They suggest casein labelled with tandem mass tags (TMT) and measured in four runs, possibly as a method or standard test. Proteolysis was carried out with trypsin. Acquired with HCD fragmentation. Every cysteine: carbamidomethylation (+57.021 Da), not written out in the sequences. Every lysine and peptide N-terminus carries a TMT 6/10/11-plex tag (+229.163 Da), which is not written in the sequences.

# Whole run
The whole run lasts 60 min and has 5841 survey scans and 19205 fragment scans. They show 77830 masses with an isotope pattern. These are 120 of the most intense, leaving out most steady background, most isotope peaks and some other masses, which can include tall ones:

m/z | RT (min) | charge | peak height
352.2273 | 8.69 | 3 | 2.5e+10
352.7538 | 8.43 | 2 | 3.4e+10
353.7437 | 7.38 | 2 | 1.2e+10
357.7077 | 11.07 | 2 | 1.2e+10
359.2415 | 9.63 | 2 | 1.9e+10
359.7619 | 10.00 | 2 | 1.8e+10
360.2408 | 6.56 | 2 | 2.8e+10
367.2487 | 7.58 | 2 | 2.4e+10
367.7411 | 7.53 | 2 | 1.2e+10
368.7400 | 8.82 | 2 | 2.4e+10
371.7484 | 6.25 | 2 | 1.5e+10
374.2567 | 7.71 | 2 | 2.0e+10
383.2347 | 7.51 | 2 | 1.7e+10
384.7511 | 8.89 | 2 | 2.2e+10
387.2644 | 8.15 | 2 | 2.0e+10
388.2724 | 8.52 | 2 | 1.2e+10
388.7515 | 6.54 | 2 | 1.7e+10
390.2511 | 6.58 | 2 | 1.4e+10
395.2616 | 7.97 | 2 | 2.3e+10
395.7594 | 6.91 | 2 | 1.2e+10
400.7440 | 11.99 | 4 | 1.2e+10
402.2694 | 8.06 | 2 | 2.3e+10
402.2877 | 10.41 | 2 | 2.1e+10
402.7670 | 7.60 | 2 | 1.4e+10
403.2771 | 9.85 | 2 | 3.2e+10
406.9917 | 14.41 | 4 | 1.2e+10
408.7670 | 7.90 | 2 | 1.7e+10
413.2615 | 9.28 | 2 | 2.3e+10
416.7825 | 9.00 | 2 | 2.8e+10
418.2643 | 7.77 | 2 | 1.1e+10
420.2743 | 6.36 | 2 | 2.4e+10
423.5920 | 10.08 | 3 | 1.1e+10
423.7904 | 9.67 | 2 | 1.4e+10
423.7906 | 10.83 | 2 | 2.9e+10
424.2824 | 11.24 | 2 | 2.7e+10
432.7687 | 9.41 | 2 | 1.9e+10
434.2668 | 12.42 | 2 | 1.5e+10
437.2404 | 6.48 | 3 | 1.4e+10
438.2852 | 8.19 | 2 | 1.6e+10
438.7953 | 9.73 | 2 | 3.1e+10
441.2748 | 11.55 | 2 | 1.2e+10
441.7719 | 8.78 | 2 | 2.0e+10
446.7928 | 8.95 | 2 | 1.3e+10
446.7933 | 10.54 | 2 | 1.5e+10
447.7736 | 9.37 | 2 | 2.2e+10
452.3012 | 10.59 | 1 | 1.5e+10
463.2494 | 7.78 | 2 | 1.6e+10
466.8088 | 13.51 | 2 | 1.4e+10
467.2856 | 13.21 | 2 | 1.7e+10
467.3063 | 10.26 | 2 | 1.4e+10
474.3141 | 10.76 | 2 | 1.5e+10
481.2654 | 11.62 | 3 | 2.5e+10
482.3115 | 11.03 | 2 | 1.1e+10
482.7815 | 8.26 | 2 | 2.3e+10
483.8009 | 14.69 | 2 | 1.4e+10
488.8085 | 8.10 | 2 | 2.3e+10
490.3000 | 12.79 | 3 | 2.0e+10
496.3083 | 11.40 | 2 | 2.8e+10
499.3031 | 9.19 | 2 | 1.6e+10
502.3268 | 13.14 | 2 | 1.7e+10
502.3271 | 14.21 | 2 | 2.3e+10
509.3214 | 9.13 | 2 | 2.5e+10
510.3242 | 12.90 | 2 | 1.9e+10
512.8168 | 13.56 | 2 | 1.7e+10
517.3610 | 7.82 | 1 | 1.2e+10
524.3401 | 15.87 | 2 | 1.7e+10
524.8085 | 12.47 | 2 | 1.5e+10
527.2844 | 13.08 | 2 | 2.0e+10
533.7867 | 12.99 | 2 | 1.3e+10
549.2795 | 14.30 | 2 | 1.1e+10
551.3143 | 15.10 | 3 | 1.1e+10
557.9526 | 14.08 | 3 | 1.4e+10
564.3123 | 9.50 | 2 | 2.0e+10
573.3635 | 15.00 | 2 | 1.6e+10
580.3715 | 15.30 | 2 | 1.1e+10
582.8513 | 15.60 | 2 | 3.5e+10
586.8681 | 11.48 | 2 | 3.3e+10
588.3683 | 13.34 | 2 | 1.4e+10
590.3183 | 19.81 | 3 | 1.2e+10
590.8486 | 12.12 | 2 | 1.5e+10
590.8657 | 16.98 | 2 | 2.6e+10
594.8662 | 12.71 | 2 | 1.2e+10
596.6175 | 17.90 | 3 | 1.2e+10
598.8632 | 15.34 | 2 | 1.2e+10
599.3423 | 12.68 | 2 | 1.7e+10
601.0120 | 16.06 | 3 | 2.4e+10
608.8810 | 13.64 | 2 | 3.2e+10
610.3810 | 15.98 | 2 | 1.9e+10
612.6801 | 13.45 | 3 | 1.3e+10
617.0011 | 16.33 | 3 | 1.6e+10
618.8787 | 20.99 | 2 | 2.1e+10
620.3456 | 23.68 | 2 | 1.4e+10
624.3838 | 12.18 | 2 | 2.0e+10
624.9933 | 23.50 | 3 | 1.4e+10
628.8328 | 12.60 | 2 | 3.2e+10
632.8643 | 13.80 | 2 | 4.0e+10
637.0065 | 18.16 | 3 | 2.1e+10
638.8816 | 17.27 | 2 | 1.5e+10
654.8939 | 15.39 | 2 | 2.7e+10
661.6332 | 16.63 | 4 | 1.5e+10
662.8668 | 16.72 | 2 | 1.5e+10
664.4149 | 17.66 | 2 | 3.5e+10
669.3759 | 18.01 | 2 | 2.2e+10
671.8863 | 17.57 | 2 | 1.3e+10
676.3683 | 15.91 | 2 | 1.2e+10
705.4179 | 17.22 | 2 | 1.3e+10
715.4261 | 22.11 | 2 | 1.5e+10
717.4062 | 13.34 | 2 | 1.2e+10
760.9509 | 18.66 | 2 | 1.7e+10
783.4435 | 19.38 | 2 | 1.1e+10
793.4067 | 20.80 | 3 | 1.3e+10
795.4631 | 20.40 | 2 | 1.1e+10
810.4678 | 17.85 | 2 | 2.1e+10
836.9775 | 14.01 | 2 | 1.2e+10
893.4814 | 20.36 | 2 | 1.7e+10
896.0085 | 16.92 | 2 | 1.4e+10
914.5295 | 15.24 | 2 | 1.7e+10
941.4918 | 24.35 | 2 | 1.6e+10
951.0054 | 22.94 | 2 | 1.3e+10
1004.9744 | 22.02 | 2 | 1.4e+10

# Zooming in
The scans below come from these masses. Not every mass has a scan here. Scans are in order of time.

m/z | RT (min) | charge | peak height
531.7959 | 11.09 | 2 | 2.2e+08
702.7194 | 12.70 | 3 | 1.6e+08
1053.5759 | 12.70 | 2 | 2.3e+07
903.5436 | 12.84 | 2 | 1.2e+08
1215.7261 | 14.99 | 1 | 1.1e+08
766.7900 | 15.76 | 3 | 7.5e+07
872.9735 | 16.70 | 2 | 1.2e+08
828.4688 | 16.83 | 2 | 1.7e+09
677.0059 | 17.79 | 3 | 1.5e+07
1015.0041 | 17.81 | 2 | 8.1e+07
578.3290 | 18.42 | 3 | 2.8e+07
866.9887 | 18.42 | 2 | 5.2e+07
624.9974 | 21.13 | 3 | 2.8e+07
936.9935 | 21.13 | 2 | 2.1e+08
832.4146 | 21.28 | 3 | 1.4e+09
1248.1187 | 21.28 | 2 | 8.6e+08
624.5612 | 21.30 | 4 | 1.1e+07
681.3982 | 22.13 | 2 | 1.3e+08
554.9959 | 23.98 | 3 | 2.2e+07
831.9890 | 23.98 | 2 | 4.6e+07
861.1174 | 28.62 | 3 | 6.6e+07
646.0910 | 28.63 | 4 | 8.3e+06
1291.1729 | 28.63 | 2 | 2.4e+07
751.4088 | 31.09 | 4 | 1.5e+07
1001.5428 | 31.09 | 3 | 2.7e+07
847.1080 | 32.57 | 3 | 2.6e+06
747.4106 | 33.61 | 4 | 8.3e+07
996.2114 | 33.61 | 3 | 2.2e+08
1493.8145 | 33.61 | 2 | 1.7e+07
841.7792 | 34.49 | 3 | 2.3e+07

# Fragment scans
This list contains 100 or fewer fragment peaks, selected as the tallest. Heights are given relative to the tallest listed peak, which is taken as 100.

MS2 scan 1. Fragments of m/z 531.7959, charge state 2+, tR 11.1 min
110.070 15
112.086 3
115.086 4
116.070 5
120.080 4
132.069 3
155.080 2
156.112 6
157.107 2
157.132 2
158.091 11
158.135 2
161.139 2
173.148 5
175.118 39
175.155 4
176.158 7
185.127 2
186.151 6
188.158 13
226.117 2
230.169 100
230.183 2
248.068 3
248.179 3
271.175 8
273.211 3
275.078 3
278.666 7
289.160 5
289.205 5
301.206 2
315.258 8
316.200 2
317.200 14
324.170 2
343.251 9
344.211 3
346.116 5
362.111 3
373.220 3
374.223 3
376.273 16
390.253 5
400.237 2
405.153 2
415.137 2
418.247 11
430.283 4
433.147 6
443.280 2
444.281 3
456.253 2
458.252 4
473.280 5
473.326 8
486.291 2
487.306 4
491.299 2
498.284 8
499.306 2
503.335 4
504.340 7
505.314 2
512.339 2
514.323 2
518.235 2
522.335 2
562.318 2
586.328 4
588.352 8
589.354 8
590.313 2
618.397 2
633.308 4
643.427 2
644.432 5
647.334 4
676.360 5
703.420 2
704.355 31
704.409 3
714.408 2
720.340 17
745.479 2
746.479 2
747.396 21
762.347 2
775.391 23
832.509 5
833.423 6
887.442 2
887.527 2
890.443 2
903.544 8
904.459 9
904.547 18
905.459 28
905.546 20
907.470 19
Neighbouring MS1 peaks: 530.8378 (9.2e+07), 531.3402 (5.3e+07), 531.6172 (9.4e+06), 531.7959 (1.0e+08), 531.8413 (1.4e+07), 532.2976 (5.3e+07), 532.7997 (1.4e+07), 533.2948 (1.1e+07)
Proposed peptide: ISCGGAIR
ID confidence: 0.99
Annotated peaks: y1 = 175.118; y5 = 473.280; y6 = 633.308; y7 = 720.340; b1 = 343.251; b2 = 430.283; b3 = 590.313; b4 = 647.334; b5 = 704.355; b6 = 775.391; y1-H2O = 157.107; y1-NH3 = 158.091; y2-NH3 = 271.175; y5-NH3 = 456.253; a1 = 315.258; a3 = 562.318; a5 = 676.360; a6 = 747.396; internal CGG = 275.078; internal CGGA = 346.116; internal SCGG = 362.111; immonium R-NH3 = 112.086; intact tag = 230.169

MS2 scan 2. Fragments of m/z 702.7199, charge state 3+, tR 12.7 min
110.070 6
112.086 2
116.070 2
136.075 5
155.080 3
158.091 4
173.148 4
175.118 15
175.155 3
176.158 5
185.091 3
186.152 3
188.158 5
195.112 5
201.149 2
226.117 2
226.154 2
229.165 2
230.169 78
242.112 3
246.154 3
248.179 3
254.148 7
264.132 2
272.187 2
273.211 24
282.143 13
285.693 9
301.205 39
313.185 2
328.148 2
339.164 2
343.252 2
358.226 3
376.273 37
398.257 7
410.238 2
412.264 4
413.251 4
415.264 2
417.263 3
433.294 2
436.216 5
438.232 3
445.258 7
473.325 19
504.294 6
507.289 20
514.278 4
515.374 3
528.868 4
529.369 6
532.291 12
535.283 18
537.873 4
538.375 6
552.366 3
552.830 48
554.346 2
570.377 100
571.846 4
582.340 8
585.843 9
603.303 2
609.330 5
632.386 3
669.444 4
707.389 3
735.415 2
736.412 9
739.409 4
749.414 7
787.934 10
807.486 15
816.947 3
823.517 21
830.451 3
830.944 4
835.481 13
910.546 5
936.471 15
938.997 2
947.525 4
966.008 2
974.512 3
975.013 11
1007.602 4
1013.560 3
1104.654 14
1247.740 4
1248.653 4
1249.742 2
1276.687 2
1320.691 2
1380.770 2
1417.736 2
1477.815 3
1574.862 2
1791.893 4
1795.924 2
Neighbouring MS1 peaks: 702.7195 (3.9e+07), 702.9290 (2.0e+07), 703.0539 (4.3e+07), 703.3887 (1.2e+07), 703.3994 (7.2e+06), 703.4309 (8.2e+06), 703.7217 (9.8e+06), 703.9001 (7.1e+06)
Proposed peptide: AGSSPPSKPTEYVTAR
ID confidence: 0.99
Annotated peaks: y1 = 175.118; y2 = 246.154; y5 = 609.330; y8 = 936.471; y10 = 1380.770; y11 = 1477.815; y11^2 = 739.409; y12 = 1574.862; y12^2 = 787.934; b1 = 301.205; b2 = 358.226; b3 = 445.258; b4 = 532.291; b8^2 = 585.843; b11^2 = 749.414; b12^2 = 830.944; y1-NH3 = 158.091; b4-H2O = 514.278; a1 = 273.211; a3 = 417.263; a4 = 504.294; internal SPP-H2O = 264.132; internal SPP = 282.143; internal PTE = 328.148; immonium R-NH3 = 112.086; immonium Y = 136.075; intact tag = 230.169

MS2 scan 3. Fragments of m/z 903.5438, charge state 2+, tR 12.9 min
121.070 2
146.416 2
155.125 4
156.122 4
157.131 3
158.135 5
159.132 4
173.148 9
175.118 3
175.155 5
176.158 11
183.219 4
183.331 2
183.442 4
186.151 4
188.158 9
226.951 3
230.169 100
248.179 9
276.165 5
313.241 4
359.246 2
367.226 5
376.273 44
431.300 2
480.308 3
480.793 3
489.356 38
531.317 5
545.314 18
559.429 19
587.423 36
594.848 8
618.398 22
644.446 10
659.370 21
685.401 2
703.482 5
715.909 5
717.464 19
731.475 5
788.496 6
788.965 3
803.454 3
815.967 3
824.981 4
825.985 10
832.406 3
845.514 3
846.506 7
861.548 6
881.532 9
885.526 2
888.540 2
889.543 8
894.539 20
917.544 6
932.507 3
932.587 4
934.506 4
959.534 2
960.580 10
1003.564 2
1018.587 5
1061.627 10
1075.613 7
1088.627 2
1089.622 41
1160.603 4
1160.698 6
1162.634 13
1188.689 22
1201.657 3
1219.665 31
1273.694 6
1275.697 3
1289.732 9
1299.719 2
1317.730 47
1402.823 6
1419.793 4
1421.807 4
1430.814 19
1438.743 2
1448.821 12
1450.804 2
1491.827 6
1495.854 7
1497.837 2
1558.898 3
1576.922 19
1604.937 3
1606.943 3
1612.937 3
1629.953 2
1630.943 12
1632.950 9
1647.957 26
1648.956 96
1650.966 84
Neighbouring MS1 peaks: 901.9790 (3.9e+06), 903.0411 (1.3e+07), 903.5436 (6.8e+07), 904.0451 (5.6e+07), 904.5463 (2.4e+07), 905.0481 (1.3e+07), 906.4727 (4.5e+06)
Proposed peptide: no peptide assigned

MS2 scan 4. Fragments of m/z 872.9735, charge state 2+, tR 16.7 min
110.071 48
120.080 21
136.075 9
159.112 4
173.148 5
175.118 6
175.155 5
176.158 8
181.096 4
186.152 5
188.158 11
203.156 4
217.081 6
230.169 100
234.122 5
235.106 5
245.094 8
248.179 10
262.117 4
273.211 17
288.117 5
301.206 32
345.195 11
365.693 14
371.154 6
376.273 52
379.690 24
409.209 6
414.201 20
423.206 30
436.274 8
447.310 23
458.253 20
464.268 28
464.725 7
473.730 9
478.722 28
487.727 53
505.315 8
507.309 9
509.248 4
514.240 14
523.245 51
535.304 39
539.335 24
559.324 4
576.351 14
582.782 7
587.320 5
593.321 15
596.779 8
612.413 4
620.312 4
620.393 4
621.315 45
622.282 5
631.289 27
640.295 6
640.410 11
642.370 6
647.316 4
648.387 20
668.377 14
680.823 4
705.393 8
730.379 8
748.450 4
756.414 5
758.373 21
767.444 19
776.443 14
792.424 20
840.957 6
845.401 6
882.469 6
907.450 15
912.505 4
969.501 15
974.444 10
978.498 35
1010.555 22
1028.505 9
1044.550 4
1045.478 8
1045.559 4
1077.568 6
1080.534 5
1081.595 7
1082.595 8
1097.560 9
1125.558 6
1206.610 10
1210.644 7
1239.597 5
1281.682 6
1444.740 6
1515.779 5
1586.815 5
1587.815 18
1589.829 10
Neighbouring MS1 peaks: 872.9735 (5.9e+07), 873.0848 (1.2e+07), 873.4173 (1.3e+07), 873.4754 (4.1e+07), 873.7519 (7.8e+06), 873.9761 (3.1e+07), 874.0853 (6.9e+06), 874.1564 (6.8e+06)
Proposed peptide: AYALQSDVEYK
ID confidence: 0.99
Annotated peaks: y1 = 376.273; y2 = 539.335; y3 = 668.377; y4 = 767.444; y5 = 882.469; y6 = 969.501; y7 = 1097.560; y8 = 1210.644; y9 = 1281.682; y10 = 1444.740; b1 = 301.206; b2 = 464.268; b3 = 535.304; b4 = 648.387; b5 = 776.443; b7 = 978.498; b8 = 1077.568; b9 = 1206.610; y7-NH3 = 1080.534; a1 = 273.211; a2 = 436.274; a3 = 507.309; a4 = 620.393; a5 = 748.450; immonium Y = 136.075; intact tag = 230.169

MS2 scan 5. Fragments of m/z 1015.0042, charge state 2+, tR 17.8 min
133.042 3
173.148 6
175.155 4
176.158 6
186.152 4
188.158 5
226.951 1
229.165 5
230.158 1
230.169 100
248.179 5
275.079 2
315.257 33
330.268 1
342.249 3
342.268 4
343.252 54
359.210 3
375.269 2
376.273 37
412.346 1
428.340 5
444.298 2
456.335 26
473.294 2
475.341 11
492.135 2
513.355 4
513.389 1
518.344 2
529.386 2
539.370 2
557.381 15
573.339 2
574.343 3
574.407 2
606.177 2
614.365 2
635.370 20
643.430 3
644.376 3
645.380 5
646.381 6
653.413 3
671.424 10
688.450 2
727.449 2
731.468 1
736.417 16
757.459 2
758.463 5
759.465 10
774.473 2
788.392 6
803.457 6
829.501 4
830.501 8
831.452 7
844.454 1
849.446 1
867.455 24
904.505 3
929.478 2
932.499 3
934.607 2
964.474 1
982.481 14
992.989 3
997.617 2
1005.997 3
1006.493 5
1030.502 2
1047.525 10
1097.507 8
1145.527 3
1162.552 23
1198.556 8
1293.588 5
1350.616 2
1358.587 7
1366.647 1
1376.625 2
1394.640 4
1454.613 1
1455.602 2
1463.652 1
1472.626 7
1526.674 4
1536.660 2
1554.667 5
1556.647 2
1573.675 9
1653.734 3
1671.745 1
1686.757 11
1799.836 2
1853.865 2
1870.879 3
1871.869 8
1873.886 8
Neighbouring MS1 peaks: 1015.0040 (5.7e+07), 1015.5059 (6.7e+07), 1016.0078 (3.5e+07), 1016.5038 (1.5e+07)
Proposed peptide: ILTNCTDDMTCVK
ID confidence: 0.99
Annotated peaks: y1 = 376.273; y2 = 475.341; y3 = 635.370; y4 = 736.417; y5 = 867.455; y6 = 982.481; y7 = 1097.507; y8 = 1198.556; y9 = 1358.587; y10 = 1472.626; y11 = 1573.675; y12 = 1686.757; b1 = 343.252; b2 = 456.335; b3 = 557.381; b4 = 671.424; b5 = 831.452; b6 = 932.499; b7 = 1047.525; b8 = 1162.552; b9 = 1293.588; b10 = 1394.640; b11 = 1554.667; b12 = 1653.734; y5-H2O = 849.446; y6-H2O = 964.474; y10-H2O = 1454.613; y10-NH3 = 1455.602; y11-NH3 = 1556.647; b3-H2O = 539.370; b4-H2O = 653.413; b7-NH3 = 1030.502; b8-NH3 = 1145.527; b10-H2O = 1376.625; b11-H2O = 1536.660; a1 = 315.257; a2 = 428.340; a3 = 529.386; a4 = 643.430; a5 = 803.457; a6 = 904.505; a10 = 1366.647; a11 = 1526.674; prec-H2O^2 = 1005.997; prec-NH3^2 = 1006.493; internal NC = 275.079; internal CTDD = 492.135; immonium C(cam) = 133.042; intact tag = 230.169

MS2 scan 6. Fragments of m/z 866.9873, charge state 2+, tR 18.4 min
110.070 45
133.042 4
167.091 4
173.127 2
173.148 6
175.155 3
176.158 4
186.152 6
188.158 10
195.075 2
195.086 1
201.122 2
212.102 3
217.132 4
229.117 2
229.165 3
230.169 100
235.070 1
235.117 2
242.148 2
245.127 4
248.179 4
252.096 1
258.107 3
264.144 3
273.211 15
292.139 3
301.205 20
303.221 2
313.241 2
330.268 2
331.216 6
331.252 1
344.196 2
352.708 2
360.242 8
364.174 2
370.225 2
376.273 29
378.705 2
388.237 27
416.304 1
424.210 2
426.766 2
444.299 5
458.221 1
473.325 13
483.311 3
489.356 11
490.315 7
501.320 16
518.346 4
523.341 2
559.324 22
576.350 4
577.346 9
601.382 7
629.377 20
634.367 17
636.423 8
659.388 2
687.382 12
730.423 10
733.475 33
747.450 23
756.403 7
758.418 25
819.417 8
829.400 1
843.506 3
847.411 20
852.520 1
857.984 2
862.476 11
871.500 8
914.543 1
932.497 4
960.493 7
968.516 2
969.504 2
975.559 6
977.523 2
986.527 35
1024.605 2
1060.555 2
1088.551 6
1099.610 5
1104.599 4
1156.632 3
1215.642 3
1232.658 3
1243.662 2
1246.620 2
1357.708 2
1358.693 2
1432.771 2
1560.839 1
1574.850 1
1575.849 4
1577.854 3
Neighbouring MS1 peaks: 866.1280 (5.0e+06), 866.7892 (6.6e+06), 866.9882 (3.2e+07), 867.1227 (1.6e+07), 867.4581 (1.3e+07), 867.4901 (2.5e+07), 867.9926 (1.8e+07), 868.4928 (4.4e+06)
Proposed peptide: ASLQELDLGSNK
ID confidence: 0.99
Annotated peaks: y1 = 376.273; y2 = 490.315; y3 = 577.346; y4 = 634.367; y5 = 747.450; y6 = 862.476; y7 = 975.559; y8 = 1104.599; y9 = 1232.658; y11 = 1432.771; b1 = 301.205; b2 = 388.237; b3 = 501.320; b4 = 629.377; b5 = 758.418; b6 = 871.500; b7 = 986.527; b8 = 1099.610; b9 = 1156.632; b10 = 1243.662; b11 = 1357.708; y5-NH3 = 730.423; y9-NH3 = 1215.642; b2-H2O = 370.225; b3-H2O = 483.311; b7-H2O = 968.516; b7-NH3 = 969.504; a1 = 273.211; a2 = 360.242; a3 = 473.325; a4 = 601.382; a6 = 843.506; prec-H2O^2 = 857.984; internal SL-CO = 173.127; internal SL = 201.122; internal LD = 229.117; internal LQ = 242.148; internal QE = 258.107; internal SLQE = 458.221; intact tag = 230.169

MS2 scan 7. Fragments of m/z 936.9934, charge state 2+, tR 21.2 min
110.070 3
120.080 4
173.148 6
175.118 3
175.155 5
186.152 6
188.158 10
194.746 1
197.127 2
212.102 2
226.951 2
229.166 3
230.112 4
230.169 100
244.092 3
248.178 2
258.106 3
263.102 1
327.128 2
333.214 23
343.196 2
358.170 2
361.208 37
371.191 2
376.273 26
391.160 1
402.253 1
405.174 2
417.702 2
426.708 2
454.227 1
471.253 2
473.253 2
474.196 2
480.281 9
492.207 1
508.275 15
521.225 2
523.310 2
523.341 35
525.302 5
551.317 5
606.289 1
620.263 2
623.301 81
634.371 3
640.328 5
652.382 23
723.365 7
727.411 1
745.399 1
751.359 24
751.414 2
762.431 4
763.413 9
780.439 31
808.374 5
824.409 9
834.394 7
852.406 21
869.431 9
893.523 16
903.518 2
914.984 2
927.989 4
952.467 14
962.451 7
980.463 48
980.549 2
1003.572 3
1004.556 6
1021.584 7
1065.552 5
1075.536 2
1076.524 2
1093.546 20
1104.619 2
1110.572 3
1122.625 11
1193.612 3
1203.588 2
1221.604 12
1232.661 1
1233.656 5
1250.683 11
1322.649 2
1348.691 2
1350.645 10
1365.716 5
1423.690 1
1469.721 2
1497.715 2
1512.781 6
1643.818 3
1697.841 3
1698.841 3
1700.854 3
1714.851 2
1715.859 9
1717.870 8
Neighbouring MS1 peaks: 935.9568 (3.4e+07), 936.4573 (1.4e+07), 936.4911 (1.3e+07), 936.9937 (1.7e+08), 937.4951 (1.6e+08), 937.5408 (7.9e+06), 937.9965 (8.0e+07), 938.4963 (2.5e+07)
Proposed peptide: MFDQTQIQEFK
ID confidence: 0.99
Annotated peaks: y1 = 376.273; y2 = 523.341; y3 = 652.382; y4 = 780.439; y5 = 893.523; y6 = 1021.584; y7 = 1122.625; y8 = 1250.683; y9 = 1365.716; y10 = 1512.781; b1 = 361.208; b2 = 508.275; b3 = 623.301; b4 = 751.359; b5 = 852.406; b6 = 980.463; b7 = 1093.546; b8 = 1221.604; b9 = 1350.645; b10 = 1497.715; y3-H2O = 634.371; y4-H2O = 762.431; y4-NH3 = 763.413; y6-H2O = 1003.572; y6-NH3 = 1004.556; y7-H2O = 1104.619; y8-NH3 = 1233.656; y9-NH3 = 1348.691; b5-H2O = 834.394; b6-H2O = 962.451; b7-H2O = 1075.536; b7-NH3 = 1076.524; b8-H2O = 1203.588; a1 = 333.214; a2 = 480.281; a4 = 723.365; a5 = 824.409; a6 = 952.467; a7 = 1065.552; a8 = 1193.612; a9 = 1322.649; a10 = 1469.721; prec-H2O^2 = 927.989; internal QT-H2O = 212.102; internal QT = 230.112; internal DQ = 244.092; internal QE = 258.106; internal FD = 263.102; internal TQI = 343.196; internal QTQ = 358.170; internal IQE = 371.191; internal FDQ = 391.160; internal QEF = 405.174; internal QTQI = 471.253; internal FDQT = 492.207; immonium F = 120.080; intact tag = 230.169

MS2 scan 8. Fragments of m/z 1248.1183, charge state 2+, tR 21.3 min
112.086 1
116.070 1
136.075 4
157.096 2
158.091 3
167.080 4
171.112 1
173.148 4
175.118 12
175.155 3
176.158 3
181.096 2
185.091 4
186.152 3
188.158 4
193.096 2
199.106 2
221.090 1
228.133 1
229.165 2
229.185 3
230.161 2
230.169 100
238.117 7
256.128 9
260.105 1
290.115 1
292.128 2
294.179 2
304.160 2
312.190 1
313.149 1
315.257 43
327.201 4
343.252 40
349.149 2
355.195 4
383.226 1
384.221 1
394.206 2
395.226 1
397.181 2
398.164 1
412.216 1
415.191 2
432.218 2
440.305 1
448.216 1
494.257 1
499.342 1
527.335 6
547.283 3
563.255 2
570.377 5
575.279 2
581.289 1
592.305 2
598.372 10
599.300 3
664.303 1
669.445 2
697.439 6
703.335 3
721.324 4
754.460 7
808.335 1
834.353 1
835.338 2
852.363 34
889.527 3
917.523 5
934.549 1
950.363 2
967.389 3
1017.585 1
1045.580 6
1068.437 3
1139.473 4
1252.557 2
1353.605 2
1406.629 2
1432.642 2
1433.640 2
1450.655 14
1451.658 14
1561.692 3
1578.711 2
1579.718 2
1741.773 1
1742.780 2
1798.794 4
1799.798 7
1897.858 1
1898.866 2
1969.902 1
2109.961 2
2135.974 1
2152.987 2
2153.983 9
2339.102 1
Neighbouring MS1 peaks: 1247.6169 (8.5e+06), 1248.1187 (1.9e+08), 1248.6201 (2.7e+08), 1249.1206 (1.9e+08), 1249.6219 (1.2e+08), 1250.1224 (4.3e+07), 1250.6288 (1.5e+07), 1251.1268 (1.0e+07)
Proposed peptide: IPSAVGYQPTLATDMGTMQER
ID confidence: 0.99
Annotated peaks: y1 = 175.118; y2 = 304.160; y3 = 432.218; y4 = 563.255; y5 = 664.303; y6 = 721.324; y7 = 852.363; y8 = 967.389; y9 = 1068.437; y10 = 1139.473; y11 = 1252.557; y12 = 1353.605; y13 = 1450.655; y14 = 1578.711; y15 = 1741.773; y16 = 1798.794; y17 = 1897.858; y20 = 2152.987; b1 = 343.252; b2 = 440.305; b3 = 527.335; b4 = 598.372; b5 = 697.439; b6 = 754.460; b7 = 917.523; b8 = 1045.580; y1-NH3 = 158.091; y3-NH3 = 415.191; y7-H2O = 834.353; y7-NH3 = 835.338; y8-NH3 = 950.363; y13-H2O = 1432.642; y13-NH3 = 1433.640; y14-NH3 = 1561.692; y20-NH3 = 2135.974; a1 = 315.257; a3 = 499.342; a4 = 570.377; a5 = 669.445; a7 = 889.527; a8 = 1017.585; internal VG = 157.096; internal PS-H2O = 167.080; internal AV = 171.112; internal PT-H2O = 181.096; internal PS = 185.091; internal GY-CO = 193.096; internal PT = 199.106; internal GY = 221.090; internal AVG = 228.133; internal PSA-H2O = 238.117; internal PSA = 256.128; internal MQ = 260.105; internal MGT = 290.115; internal YQ = 292.128; internal PTL-H2O = 294.179; internal PTL = 312.190; internal GYQ = 349.149; internal PSAV = 355.195; internal PTLA = 383.226; internal PSAVG = 412.216; internal VGYQ = 448.216; internal PSAVGY = 575.279; internal PTLATD = 599.300; immonium R-NH3 = 112.086; immonium Y = 136.075; intact tag = 230.169; y13 13C = 1451.658; y14 13C = 1579.718; y15 13C = 1742.780; y16 13C = 1799.798; y17 13C = 1898.866

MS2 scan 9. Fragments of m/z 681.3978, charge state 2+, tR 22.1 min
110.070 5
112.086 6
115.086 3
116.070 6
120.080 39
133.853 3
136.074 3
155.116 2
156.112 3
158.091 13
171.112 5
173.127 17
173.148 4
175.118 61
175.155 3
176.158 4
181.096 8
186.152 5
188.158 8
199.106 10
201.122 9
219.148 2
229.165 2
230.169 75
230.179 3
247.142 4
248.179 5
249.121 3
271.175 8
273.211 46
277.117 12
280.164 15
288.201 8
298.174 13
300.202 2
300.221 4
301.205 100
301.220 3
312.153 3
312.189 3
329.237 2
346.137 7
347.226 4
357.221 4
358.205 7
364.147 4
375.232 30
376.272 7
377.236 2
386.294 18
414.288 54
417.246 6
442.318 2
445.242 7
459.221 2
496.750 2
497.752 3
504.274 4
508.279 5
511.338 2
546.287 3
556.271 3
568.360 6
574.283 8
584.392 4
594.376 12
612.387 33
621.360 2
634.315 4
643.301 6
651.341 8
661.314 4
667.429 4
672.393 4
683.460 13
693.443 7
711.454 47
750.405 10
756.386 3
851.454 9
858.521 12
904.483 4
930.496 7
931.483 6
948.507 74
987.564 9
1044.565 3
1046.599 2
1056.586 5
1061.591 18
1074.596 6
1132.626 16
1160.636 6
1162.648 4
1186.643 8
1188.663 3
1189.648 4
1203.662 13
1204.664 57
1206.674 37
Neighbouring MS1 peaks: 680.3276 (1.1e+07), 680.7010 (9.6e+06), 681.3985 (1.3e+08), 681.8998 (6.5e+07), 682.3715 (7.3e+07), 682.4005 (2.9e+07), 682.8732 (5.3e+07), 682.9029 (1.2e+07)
Proposed peptide: ALPTVFESIR
ID confidence: 0.99
Annotated peaks: y1 = 175.118; y2 = 288.201; y3 = 375.232; y4 = 504.274; y5 = 651.341; y6 = 750.405; y7 = 851.454; y8 = 948.507; y9 = 1061.591; b1 = 301.205; b2 = 414.288; b3 = 511.338; b4 = 612.387; b5 = 711.454; b6 = 858.521; b7 = 987.564; b8 = 1074.596; y1-NH3 = 158.091; y2-NH3 = 271.175; y3-H2O = 357.221; y3-NH3 = 358.205; y5-NH3 = 634.315; y8-H2O = 930.496; y8-NH3 = 931.483; y9-NH3 = 1044.565; b4-H2O = 594.376; b5-H2O = 693.443; b8-H2O = 1056.586; a1 = 273.211; a2 = 386.294; a4 = 584.392; a5 = 683.460; a8 = 1046.599; prec-H2O^2 = 672.393; internal PT-CO = 171.112; internal TV-CO = 173.127; internal PT-H2O = 181.096; internal PT = 199.106; internal TV = 201.122; internal VF-CO = 219.148; internal VF = 247.142; internal FE-CO = 249.121; internal FE = 277.117; internal PTV-H2O = 280.164; internal PTV = 298.174; internal LPT = 312.189; internal FES-H2O = 346.137; internal FES = 364.147; internal PTVF = 445.242; internal PTVFE = 574.283; internal PTVFES = 661.314; immonium R-NH3 = 112.086; immonium F = 120.080; intact tag = 230.169

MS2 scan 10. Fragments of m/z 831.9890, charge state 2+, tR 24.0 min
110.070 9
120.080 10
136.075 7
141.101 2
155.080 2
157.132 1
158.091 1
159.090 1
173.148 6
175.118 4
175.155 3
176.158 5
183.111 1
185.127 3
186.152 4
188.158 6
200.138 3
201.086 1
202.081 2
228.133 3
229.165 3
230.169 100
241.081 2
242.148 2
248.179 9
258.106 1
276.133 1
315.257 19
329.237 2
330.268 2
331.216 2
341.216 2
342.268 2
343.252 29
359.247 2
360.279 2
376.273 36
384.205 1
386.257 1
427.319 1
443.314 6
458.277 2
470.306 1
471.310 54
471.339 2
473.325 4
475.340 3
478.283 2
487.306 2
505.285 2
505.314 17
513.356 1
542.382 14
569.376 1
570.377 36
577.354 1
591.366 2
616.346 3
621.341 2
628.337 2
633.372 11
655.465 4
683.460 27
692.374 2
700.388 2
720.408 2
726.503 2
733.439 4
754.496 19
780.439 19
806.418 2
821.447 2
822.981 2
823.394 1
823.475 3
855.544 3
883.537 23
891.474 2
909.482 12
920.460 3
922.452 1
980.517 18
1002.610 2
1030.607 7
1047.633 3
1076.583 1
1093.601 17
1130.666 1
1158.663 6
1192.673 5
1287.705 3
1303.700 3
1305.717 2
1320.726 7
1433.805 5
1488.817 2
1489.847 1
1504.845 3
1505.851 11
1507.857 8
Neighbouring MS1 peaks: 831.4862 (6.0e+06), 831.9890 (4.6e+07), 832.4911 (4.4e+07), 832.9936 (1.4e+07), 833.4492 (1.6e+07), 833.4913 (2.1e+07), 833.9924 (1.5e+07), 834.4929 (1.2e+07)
Proposed peptide: LQVLAEFQEK
ID confidence: 0.99
Annotated peaks: y1 = 376.273; y2 = 505.314; y3 = 633.372; y4 = 780.439; y5 = 909.482; y6 = 980.517; y7 = 1093.601; y8 = 1192.673; y9 = 1320.726; b1 = 343.252; b2 = 471.310; b3 = 570.377; b4 = 683.460; b5 = 754.496; b6 = 883.537; b7 = 1030.607; b8 = 1158.663; b9 = 1287.705; y1-NH3 = 359.247; y2-H2O = 487.306; y3-NH3 = 616.346; y5-H2O = 891.474; y7-NH3 = 1076.583; y9-NH3 = 1303.700; a1 = 315.257; a2 = 443.314; a3 = 542.382; a4 = 655.465; a5 = 726.503; a6 = 855.544; a7 = 1002.610; a8 = 1130.666; prec-H2O^2 = 822.981; prec-NH3^2 = 823.475; internal LA-CO = 157.132; internal LA = 185.127; internal QV-CO = 200.138; internal AE = 201.086; internal QV = 228.133; internal QE = 258.106; internal FQ = 276.133; internal QVL = 341.216; immonium F = 120.080; intact tag = 230.169

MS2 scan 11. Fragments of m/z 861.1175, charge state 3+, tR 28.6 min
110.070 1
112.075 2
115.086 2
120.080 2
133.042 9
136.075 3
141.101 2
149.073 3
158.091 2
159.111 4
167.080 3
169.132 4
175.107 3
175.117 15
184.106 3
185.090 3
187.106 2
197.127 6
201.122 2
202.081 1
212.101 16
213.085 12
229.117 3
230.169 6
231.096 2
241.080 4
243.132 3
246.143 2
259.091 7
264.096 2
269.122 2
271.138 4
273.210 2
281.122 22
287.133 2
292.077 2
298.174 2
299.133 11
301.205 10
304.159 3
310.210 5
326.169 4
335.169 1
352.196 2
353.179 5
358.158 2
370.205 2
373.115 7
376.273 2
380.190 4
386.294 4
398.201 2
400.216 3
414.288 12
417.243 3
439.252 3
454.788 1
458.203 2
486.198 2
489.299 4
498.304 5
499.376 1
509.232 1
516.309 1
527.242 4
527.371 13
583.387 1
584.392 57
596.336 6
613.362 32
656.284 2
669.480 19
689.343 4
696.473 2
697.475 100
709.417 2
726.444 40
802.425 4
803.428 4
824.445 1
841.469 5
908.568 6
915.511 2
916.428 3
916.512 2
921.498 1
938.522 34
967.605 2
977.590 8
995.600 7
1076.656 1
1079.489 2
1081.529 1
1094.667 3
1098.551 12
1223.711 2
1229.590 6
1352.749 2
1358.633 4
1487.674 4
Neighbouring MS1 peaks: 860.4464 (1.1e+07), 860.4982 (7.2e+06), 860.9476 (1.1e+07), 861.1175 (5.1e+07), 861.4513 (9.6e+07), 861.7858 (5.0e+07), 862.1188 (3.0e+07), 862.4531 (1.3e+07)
Proposed peptide: AILGLPNSVEEMCPDIPVLER
ID confidence: 0.99
Annotated peaks: y1 = 175.117; y2 = 304.159; y3 = 417.243; y4 = 516.309; y5 = 613.362; y6 = 726.444; y7 = 841.469; y8 = 938.522; y9 = 1098.551; y10 = 1229.590; y11 = 1358.633; y12 = 1487.674; b1 = 301.205; b2 = 414.288; b3 = 527.371; b4 = 584.392; b5 = 697.475; b7 = 908.568; b8 = 995.600; b9 = 1094.667; b10 = 1223.711; b11 = 1352.749; y1-NH3 = 158.091; y2-NH3 = 287.133; y3-NH3 = 400.216; y4-H2O = 498.304; y5-NH3 = 596.336; y6-NH3 = 709.417; y7-NH3 = 824.445; y8-NH3 = 921.498; y9-NH3 = 1081.529; b8-H2O = 977.590; b9-H2O = 1076.656; a1 = 273.210; a2 = 386.294; a3 = 499.376; a5 = 669.480; a8 = 967.605; internal SV-CO = 159.111; internal PV-CO = 169.132; internal PN-CO = 184.106; internal PD-CO = 185.090; internal SV = 187.106; internal PV = 197.127; internal VE-CO = 201.122; internal NS = 202.081; internal PN = 212.101; internal PD = 213.085; internal VE = 229.117; internal EE-CO = 231.096; internal EE-H2O = 241.080; internal LE = 243.132; internal EE = 259.091; internal PNS-H2O = 281.122; internal MC = 292.077; internal PNS = 299.133; internal IPV = 310.210; internal PDI = 326.169; internal VEE = 358.158; internal CPD = 373.115; internal PNSV = 398.201; internal PVLE = 439.252; internal CPDI = 486.198; internal PNSVE = 527.242; internal PNSVEE = 656.284; immonium C(cam) = 133.042; intact tag = 230.169

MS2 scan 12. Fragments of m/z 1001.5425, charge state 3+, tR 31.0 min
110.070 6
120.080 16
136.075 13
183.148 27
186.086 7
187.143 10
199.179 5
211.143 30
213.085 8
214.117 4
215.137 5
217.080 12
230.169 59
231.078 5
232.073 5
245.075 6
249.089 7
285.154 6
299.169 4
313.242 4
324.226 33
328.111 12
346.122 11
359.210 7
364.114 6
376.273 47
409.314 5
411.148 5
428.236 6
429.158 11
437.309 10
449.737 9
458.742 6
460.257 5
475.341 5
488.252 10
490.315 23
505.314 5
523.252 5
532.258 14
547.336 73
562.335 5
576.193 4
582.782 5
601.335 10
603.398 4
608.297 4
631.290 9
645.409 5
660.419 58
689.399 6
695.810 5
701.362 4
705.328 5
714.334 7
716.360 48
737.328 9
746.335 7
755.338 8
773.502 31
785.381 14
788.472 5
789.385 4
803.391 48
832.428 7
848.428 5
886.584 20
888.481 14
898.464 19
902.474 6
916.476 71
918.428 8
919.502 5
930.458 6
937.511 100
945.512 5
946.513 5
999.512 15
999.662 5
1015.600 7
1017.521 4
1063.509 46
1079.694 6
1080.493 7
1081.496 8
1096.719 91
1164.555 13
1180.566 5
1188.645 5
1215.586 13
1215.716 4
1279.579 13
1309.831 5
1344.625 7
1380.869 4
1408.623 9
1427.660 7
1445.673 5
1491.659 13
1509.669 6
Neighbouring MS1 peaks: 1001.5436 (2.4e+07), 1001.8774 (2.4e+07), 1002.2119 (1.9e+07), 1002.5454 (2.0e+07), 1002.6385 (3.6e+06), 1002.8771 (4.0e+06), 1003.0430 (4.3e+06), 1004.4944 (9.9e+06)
Proposed peptide: EELDSLM[Oxidation]TDETIANVPILILGNK
ID confidence: 0.99
Annotated peaks: y1 = 376.273; y2 = 490.315; y3 = 547.336; y4 = 660.419; y5 = 773.502; y6 = 886.584; y7 = 999.662; y8 = 1096.719; y10 = 1309.831; y11 = 1380.869; b1 = 359.210; b2 = 488.252; b3 = 601.335; b4 = 716.360; b5 = 803.391; b6 = 916.476; b7 = 1063.509; b8 = 1164.555; b9 = 1279.579; b10 = 1408.623; b11 = 1509.669; y8-NH3 = 1079.694; b5-H2O = 785.381; b6-H2O = 898.464; b7-CH4SO = 999.512; b9-CH4SO = 1215.586; b10-CH4SO = 1344.625; b11-CH4SO = 1445.673; b11-H2O = 1491.659; a2 = 460.257; a6 = 888.481; internal PI-CO = 183.148; internal AN = 186.086; internal TI-CO = 187.143; internal PI = 211.143; internal NV = 214.117; internal TI = 215.137; internal TD = 217.080; internal M[Oxidation]T-H2O = 231.078; internal DE = 245.075; internal M[Oxidation]T = 249.089; internal ANV = 285.154; internal IAN = 299.169; internal PIL = 324.226; internal TDE-H2O = 328.111; internal TDE = 346.122; internal M[Oxidation]TD = 364.114; internal PILI = 437.309; intact tag = 230.169

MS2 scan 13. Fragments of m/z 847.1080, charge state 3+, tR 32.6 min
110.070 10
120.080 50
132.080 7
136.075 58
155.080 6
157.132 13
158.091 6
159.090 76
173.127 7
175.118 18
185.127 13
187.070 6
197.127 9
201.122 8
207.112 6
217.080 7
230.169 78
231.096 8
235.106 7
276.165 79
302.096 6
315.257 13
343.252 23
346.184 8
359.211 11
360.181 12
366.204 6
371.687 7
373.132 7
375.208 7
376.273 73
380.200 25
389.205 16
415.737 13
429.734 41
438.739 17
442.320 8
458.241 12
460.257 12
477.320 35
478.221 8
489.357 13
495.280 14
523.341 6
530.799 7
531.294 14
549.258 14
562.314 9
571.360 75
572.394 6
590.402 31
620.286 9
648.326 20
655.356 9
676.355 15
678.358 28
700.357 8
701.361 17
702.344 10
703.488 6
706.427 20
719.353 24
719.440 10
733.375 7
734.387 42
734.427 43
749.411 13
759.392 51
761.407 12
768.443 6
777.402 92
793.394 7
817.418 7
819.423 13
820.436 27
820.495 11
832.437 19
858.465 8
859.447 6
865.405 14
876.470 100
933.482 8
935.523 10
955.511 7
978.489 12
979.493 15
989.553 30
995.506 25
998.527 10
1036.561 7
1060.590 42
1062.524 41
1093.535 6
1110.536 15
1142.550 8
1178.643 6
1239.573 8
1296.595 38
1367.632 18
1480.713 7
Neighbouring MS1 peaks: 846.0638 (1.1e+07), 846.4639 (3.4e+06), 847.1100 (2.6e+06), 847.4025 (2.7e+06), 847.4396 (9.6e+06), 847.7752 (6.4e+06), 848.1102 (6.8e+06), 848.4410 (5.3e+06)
Proposed peptide: EM[Oxidation]NVLTEWLAATDTELTK
ID confidence: 0.99
Annotated peaks: y1 = 376.273; y2 = 477.320; y3 = 590.402; y4 = 719.440; y5 = 820.495; y6 = 935.523; y7 = 1036.561; y9 = 1178.643; b1 = 359.211; b3 = 620.286; b4 = 719.353; b5 = 832.437; b6 = 933.482; b7 = 1062.524; y3-H2O = 572.394; b4-CH4SO = 655.356; b5-CH4SO = 768.443; b7-CH4SO = 998.527; immonium W = 159.090; intact tag = 230.169

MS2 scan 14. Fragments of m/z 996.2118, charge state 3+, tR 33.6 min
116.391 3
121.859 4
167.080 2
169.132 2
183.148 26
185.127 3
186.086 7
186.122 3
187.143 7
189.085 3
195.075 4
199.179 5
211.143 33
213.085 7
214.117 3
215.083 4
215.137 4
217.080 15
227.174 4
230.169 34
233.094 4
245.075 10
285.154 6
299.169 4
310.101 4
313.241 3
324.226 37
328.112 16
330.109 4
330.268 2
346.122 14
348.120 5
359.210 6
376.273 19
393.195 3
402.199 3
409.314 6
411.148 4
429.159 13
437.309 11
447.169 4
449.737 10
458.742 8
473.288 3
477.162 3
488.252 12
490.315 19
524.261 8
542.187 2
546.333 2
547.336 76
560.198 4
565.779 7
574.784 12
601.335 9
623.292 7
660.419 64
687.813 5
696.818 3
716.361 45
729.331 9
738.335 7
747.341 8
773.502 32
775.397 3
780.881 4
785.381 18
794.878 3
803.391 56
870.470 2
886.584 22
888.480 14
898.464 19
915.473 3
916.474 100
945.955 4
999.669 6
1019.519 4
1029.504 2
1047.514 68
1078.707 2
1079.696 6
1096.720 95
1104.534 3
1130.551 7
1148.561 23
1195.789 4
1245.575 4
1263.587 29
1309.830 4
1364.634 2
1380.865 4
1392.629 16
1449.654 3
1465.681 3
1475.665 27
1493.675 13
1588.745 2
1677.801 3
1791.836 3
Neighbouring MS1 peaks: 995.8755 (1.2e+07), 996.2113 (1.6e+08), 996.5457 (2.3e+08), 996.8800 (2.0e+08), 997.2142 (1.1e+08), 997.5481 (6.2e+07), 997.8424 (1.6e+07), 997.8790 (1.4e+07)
Compared with scan 12, this peptide measures about 15.99 Da lighter. The peaks in common include scan 12's y3, y4, y5, y6, y7, y8, y10 and y11. Shifted by that mass: scan 12's b7 to 1047.514, b8 to 1148.561, b9 to 1263.587, b10 to 1392.629, b11 to 1493.675.
Proposed peptide: EELDSLMTDETIANVPILILGNK
ID confidence: 0.99
Annotated peaks: y1 = 376.273; y2 = 490.315; y3 = 547.336; y4 = 660.419; y5 = 773.502; y6 = 886.584; y7 = 999.669; y8 = 1096.720; y9 = 1195.789; y10 = 1309.830; y11 = 1380.865; b1 = 359.210; b2 = 488.252; b3 = 601.335; b4 = 716.361; b5 = 803.391; b6 = 916.474; b7 = 1047.514; b8 = 1148.561; b9 = 1263.587; b10 = 1392.629; b11 = 1493.675; b13 = 1677.801; b14 = 1791.836; y2-NH3 = 473.288; y8-NH3 = 1079.696; b5-H2O = 785.381; b6-H2O = 898.464; b7-H2O = 1029.504; b8-H2O = 1130.551; b9-H2O = 1245.575; b11-H2O = 1475.665; b12-H2O = 1588.745; a5 = 775.397; a6 = 888.480; a7 = 1019.519; a10 = 1364.634; a11 = 1465.681; internal PI-CO = 183.148; internal IA = 185.127; internal AN = 186.086; internal NV-CO = 186.122; internal TI-CO = 187.143; internal TD-CO = 189.085; internal IL-CO = 199.179; internal PI = 211.143; internal NV = 214.117; internal MT-H2O = 215.083; internal TI = 215.137; internal TD = 217.080; internal IL = 227.174; internal MT = 233.094; internal DE = 245.075; internal ANV = 285.154; internal IAN = 299.169; internal PIL = 324.226; internal TDE-H2O = 328.112; internal MTD-H2O = 330.109; internal TDE = 346.122; internal MTD = 348.120; internal PILI = 437.309; internal TDET = 447.169; internal MTDE = 477.162; intact tag = 230.169

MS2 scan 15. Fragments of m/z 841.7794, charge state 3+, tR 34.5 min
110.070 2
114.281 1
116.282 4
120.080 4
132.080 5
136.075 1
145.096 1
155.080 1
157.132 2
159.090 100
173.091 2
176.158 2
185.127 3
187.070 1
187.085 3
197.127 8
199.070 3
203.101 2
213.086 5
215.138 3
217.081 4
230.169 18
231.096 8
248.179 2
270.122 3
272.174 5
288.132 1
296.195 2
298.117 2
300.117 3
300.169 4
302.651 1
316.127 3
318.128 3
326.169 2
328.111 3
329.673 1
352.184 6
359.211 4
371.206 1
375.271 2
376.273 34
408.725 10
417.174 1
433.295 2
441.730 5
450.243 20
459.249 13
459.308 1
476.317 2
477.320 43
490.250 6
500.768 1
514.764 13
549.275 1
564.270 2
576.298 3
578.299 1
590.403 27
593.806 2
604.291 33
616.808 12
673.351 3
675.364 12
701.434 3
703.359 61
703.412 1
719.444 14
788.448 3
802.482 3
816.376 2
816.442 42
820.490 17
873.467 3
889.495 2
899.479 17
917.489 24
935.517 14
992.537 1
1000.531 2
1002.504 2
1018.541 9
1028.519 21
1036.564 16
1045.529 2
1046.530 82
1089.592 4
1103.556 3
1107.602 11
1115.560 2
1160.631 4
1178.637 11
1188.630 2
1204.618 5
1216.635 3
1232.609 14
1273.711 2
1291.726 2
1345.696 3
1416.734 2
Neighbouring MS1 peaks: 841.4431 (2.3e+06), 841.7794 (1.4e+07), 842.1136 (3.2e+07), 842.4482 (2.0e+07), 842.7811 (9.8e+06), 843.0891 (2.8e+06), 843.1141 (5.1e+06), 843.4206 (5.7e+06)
Relative to scan 13, the neutral mass is about 15.99 Da lighter. Recurring here: that scan's y1, y2, y3, y4, y5, y6, y7 and y9. Moved by the same mass: scan 13's b3 to 604.291, b4 to 703.359, b5 to 816.442, b6 to 917.489, b7 to 1046.530.
Proposed peptide: EMNVLTEWLAATDTELTK
ID confidence: 0.99
Annotated peaks: y1 = 376.273; y2 = 477.320; y3 = 590.403; y4 = 719.444; y5 = 820.490; y6 = 935.517; y7 = 1036.564; y8 = 1107.602; y9 = 1178.637; y10 = 1291.726; b1 = 359.211; b2 = 490.250; b3 = 604.291; b4 = 703.359; b5 = 816.442; b6 = 917.489; b7 = 1046.530; b8 = 1232.609; b9 = 1345.696; b10 = 1416.734; y2-H2O = 459.308; y4-H2O = 701.434; y5-H2O = 802.482; y8-H2O = 1089.592; y9-H2O = 1160.631; y10-H2O = 1273.711; b6-H2O = 899.479; b7-H2O = 1028.519; a3 = 576.298; a4 = 675.364; a5 = 788.448; a6 = 889.495; a7 = 1018.541; a8 = 1204.618; internal AT-CO = 145.096; internal AT-H2O = 155.080; internal LA-CO = 157.132; internal AT = 173.091; internal LA = 185.127; internal LT-H2O = 197.127; internal TD-H2O = 199.070; internal TE-CO = 203.101; internal TE-H2O = 213.086; internal LT = 215.138; internal TD = 217.081; internal TE = 231.096; internal WL-CO = 272.174; internal EW-CO = 288.132; internal EW-H2O = 298.117; internal TDT-H2O = 300.117; internal WL = 300.169; internal EW = 316.127; internal TDT = 318.128; internal WLA = 371.206; internal TEW = 417.174; immonium W = 159.090; intact tag = 230.169

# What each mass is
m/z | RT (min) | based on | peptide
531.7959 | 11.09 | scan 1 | ISCGGAIR
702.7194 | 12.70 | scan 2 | AGSSPPSKPTEYVTAR
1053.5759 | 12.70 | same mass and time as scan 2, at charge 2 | AGSSPPSKPTEYVTAR
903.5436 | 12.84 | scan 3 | no label
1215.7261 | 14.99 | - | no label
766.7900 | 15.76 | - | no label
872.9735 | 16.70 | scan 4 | AYALQSDVEYK
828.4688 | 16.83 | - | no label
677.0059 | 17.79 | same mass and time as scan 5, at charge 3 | ILTNCTDDMTCVK
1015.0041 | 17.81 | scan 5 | ILTNCTDDMTCVK
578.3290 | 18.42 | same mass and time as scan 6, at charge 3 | ASLQELDLGSNK
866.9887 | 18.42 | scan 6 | ASLQELDLGSNK
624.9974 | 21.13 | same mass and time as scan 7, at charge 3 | MFDQTQIQEFK
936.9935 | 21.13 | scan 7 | MFDQTQIQEFK
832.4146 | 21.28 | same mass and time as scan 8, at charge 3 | IPSAVGYQPTLATDMGTMQER
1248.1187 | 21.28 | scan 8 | IPSAVGYQPTLATDMGTMQER
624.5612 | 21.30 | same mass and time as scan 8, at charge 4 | IPSAVGYQPTLATDMGTMQER
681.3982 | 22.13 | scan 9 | ALPTVFESIR
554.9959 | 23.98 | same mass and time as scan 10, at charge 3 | LQVLAEFQEK
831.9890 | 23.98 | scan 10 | LQVLAEFQEK
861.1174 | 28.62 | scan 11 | AILGLPNSVEEMCPDIPVLER
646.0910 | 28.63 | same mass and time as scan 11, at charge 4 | AILGLPNSVEEMCPDIPVLER
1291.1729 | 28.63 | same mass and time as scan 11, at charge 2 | AILGLPNSVEEMCPDIPVLER
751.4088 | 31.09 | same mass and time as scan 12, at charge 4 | EELDSLM[Oxidation]TDETIANVPILILGNK
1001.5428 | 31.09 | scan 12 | EELDSLM[Oxidation]TDETIANVPILILGNK
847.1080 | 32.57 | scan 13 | EM[Oxidation]NVLTEWLAATDTELTK
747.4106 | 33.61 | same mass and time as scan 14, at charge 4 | EELDSLMTDETIANVPILILGNK
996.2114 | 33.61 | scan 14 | EELDSLMTDETIANVPILILGNK
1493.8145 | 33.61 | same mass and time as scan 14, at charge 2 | EELDSLMTDETIANVPILILGNK
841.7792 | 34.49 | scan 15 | EMNVLTEWLAATDTELTK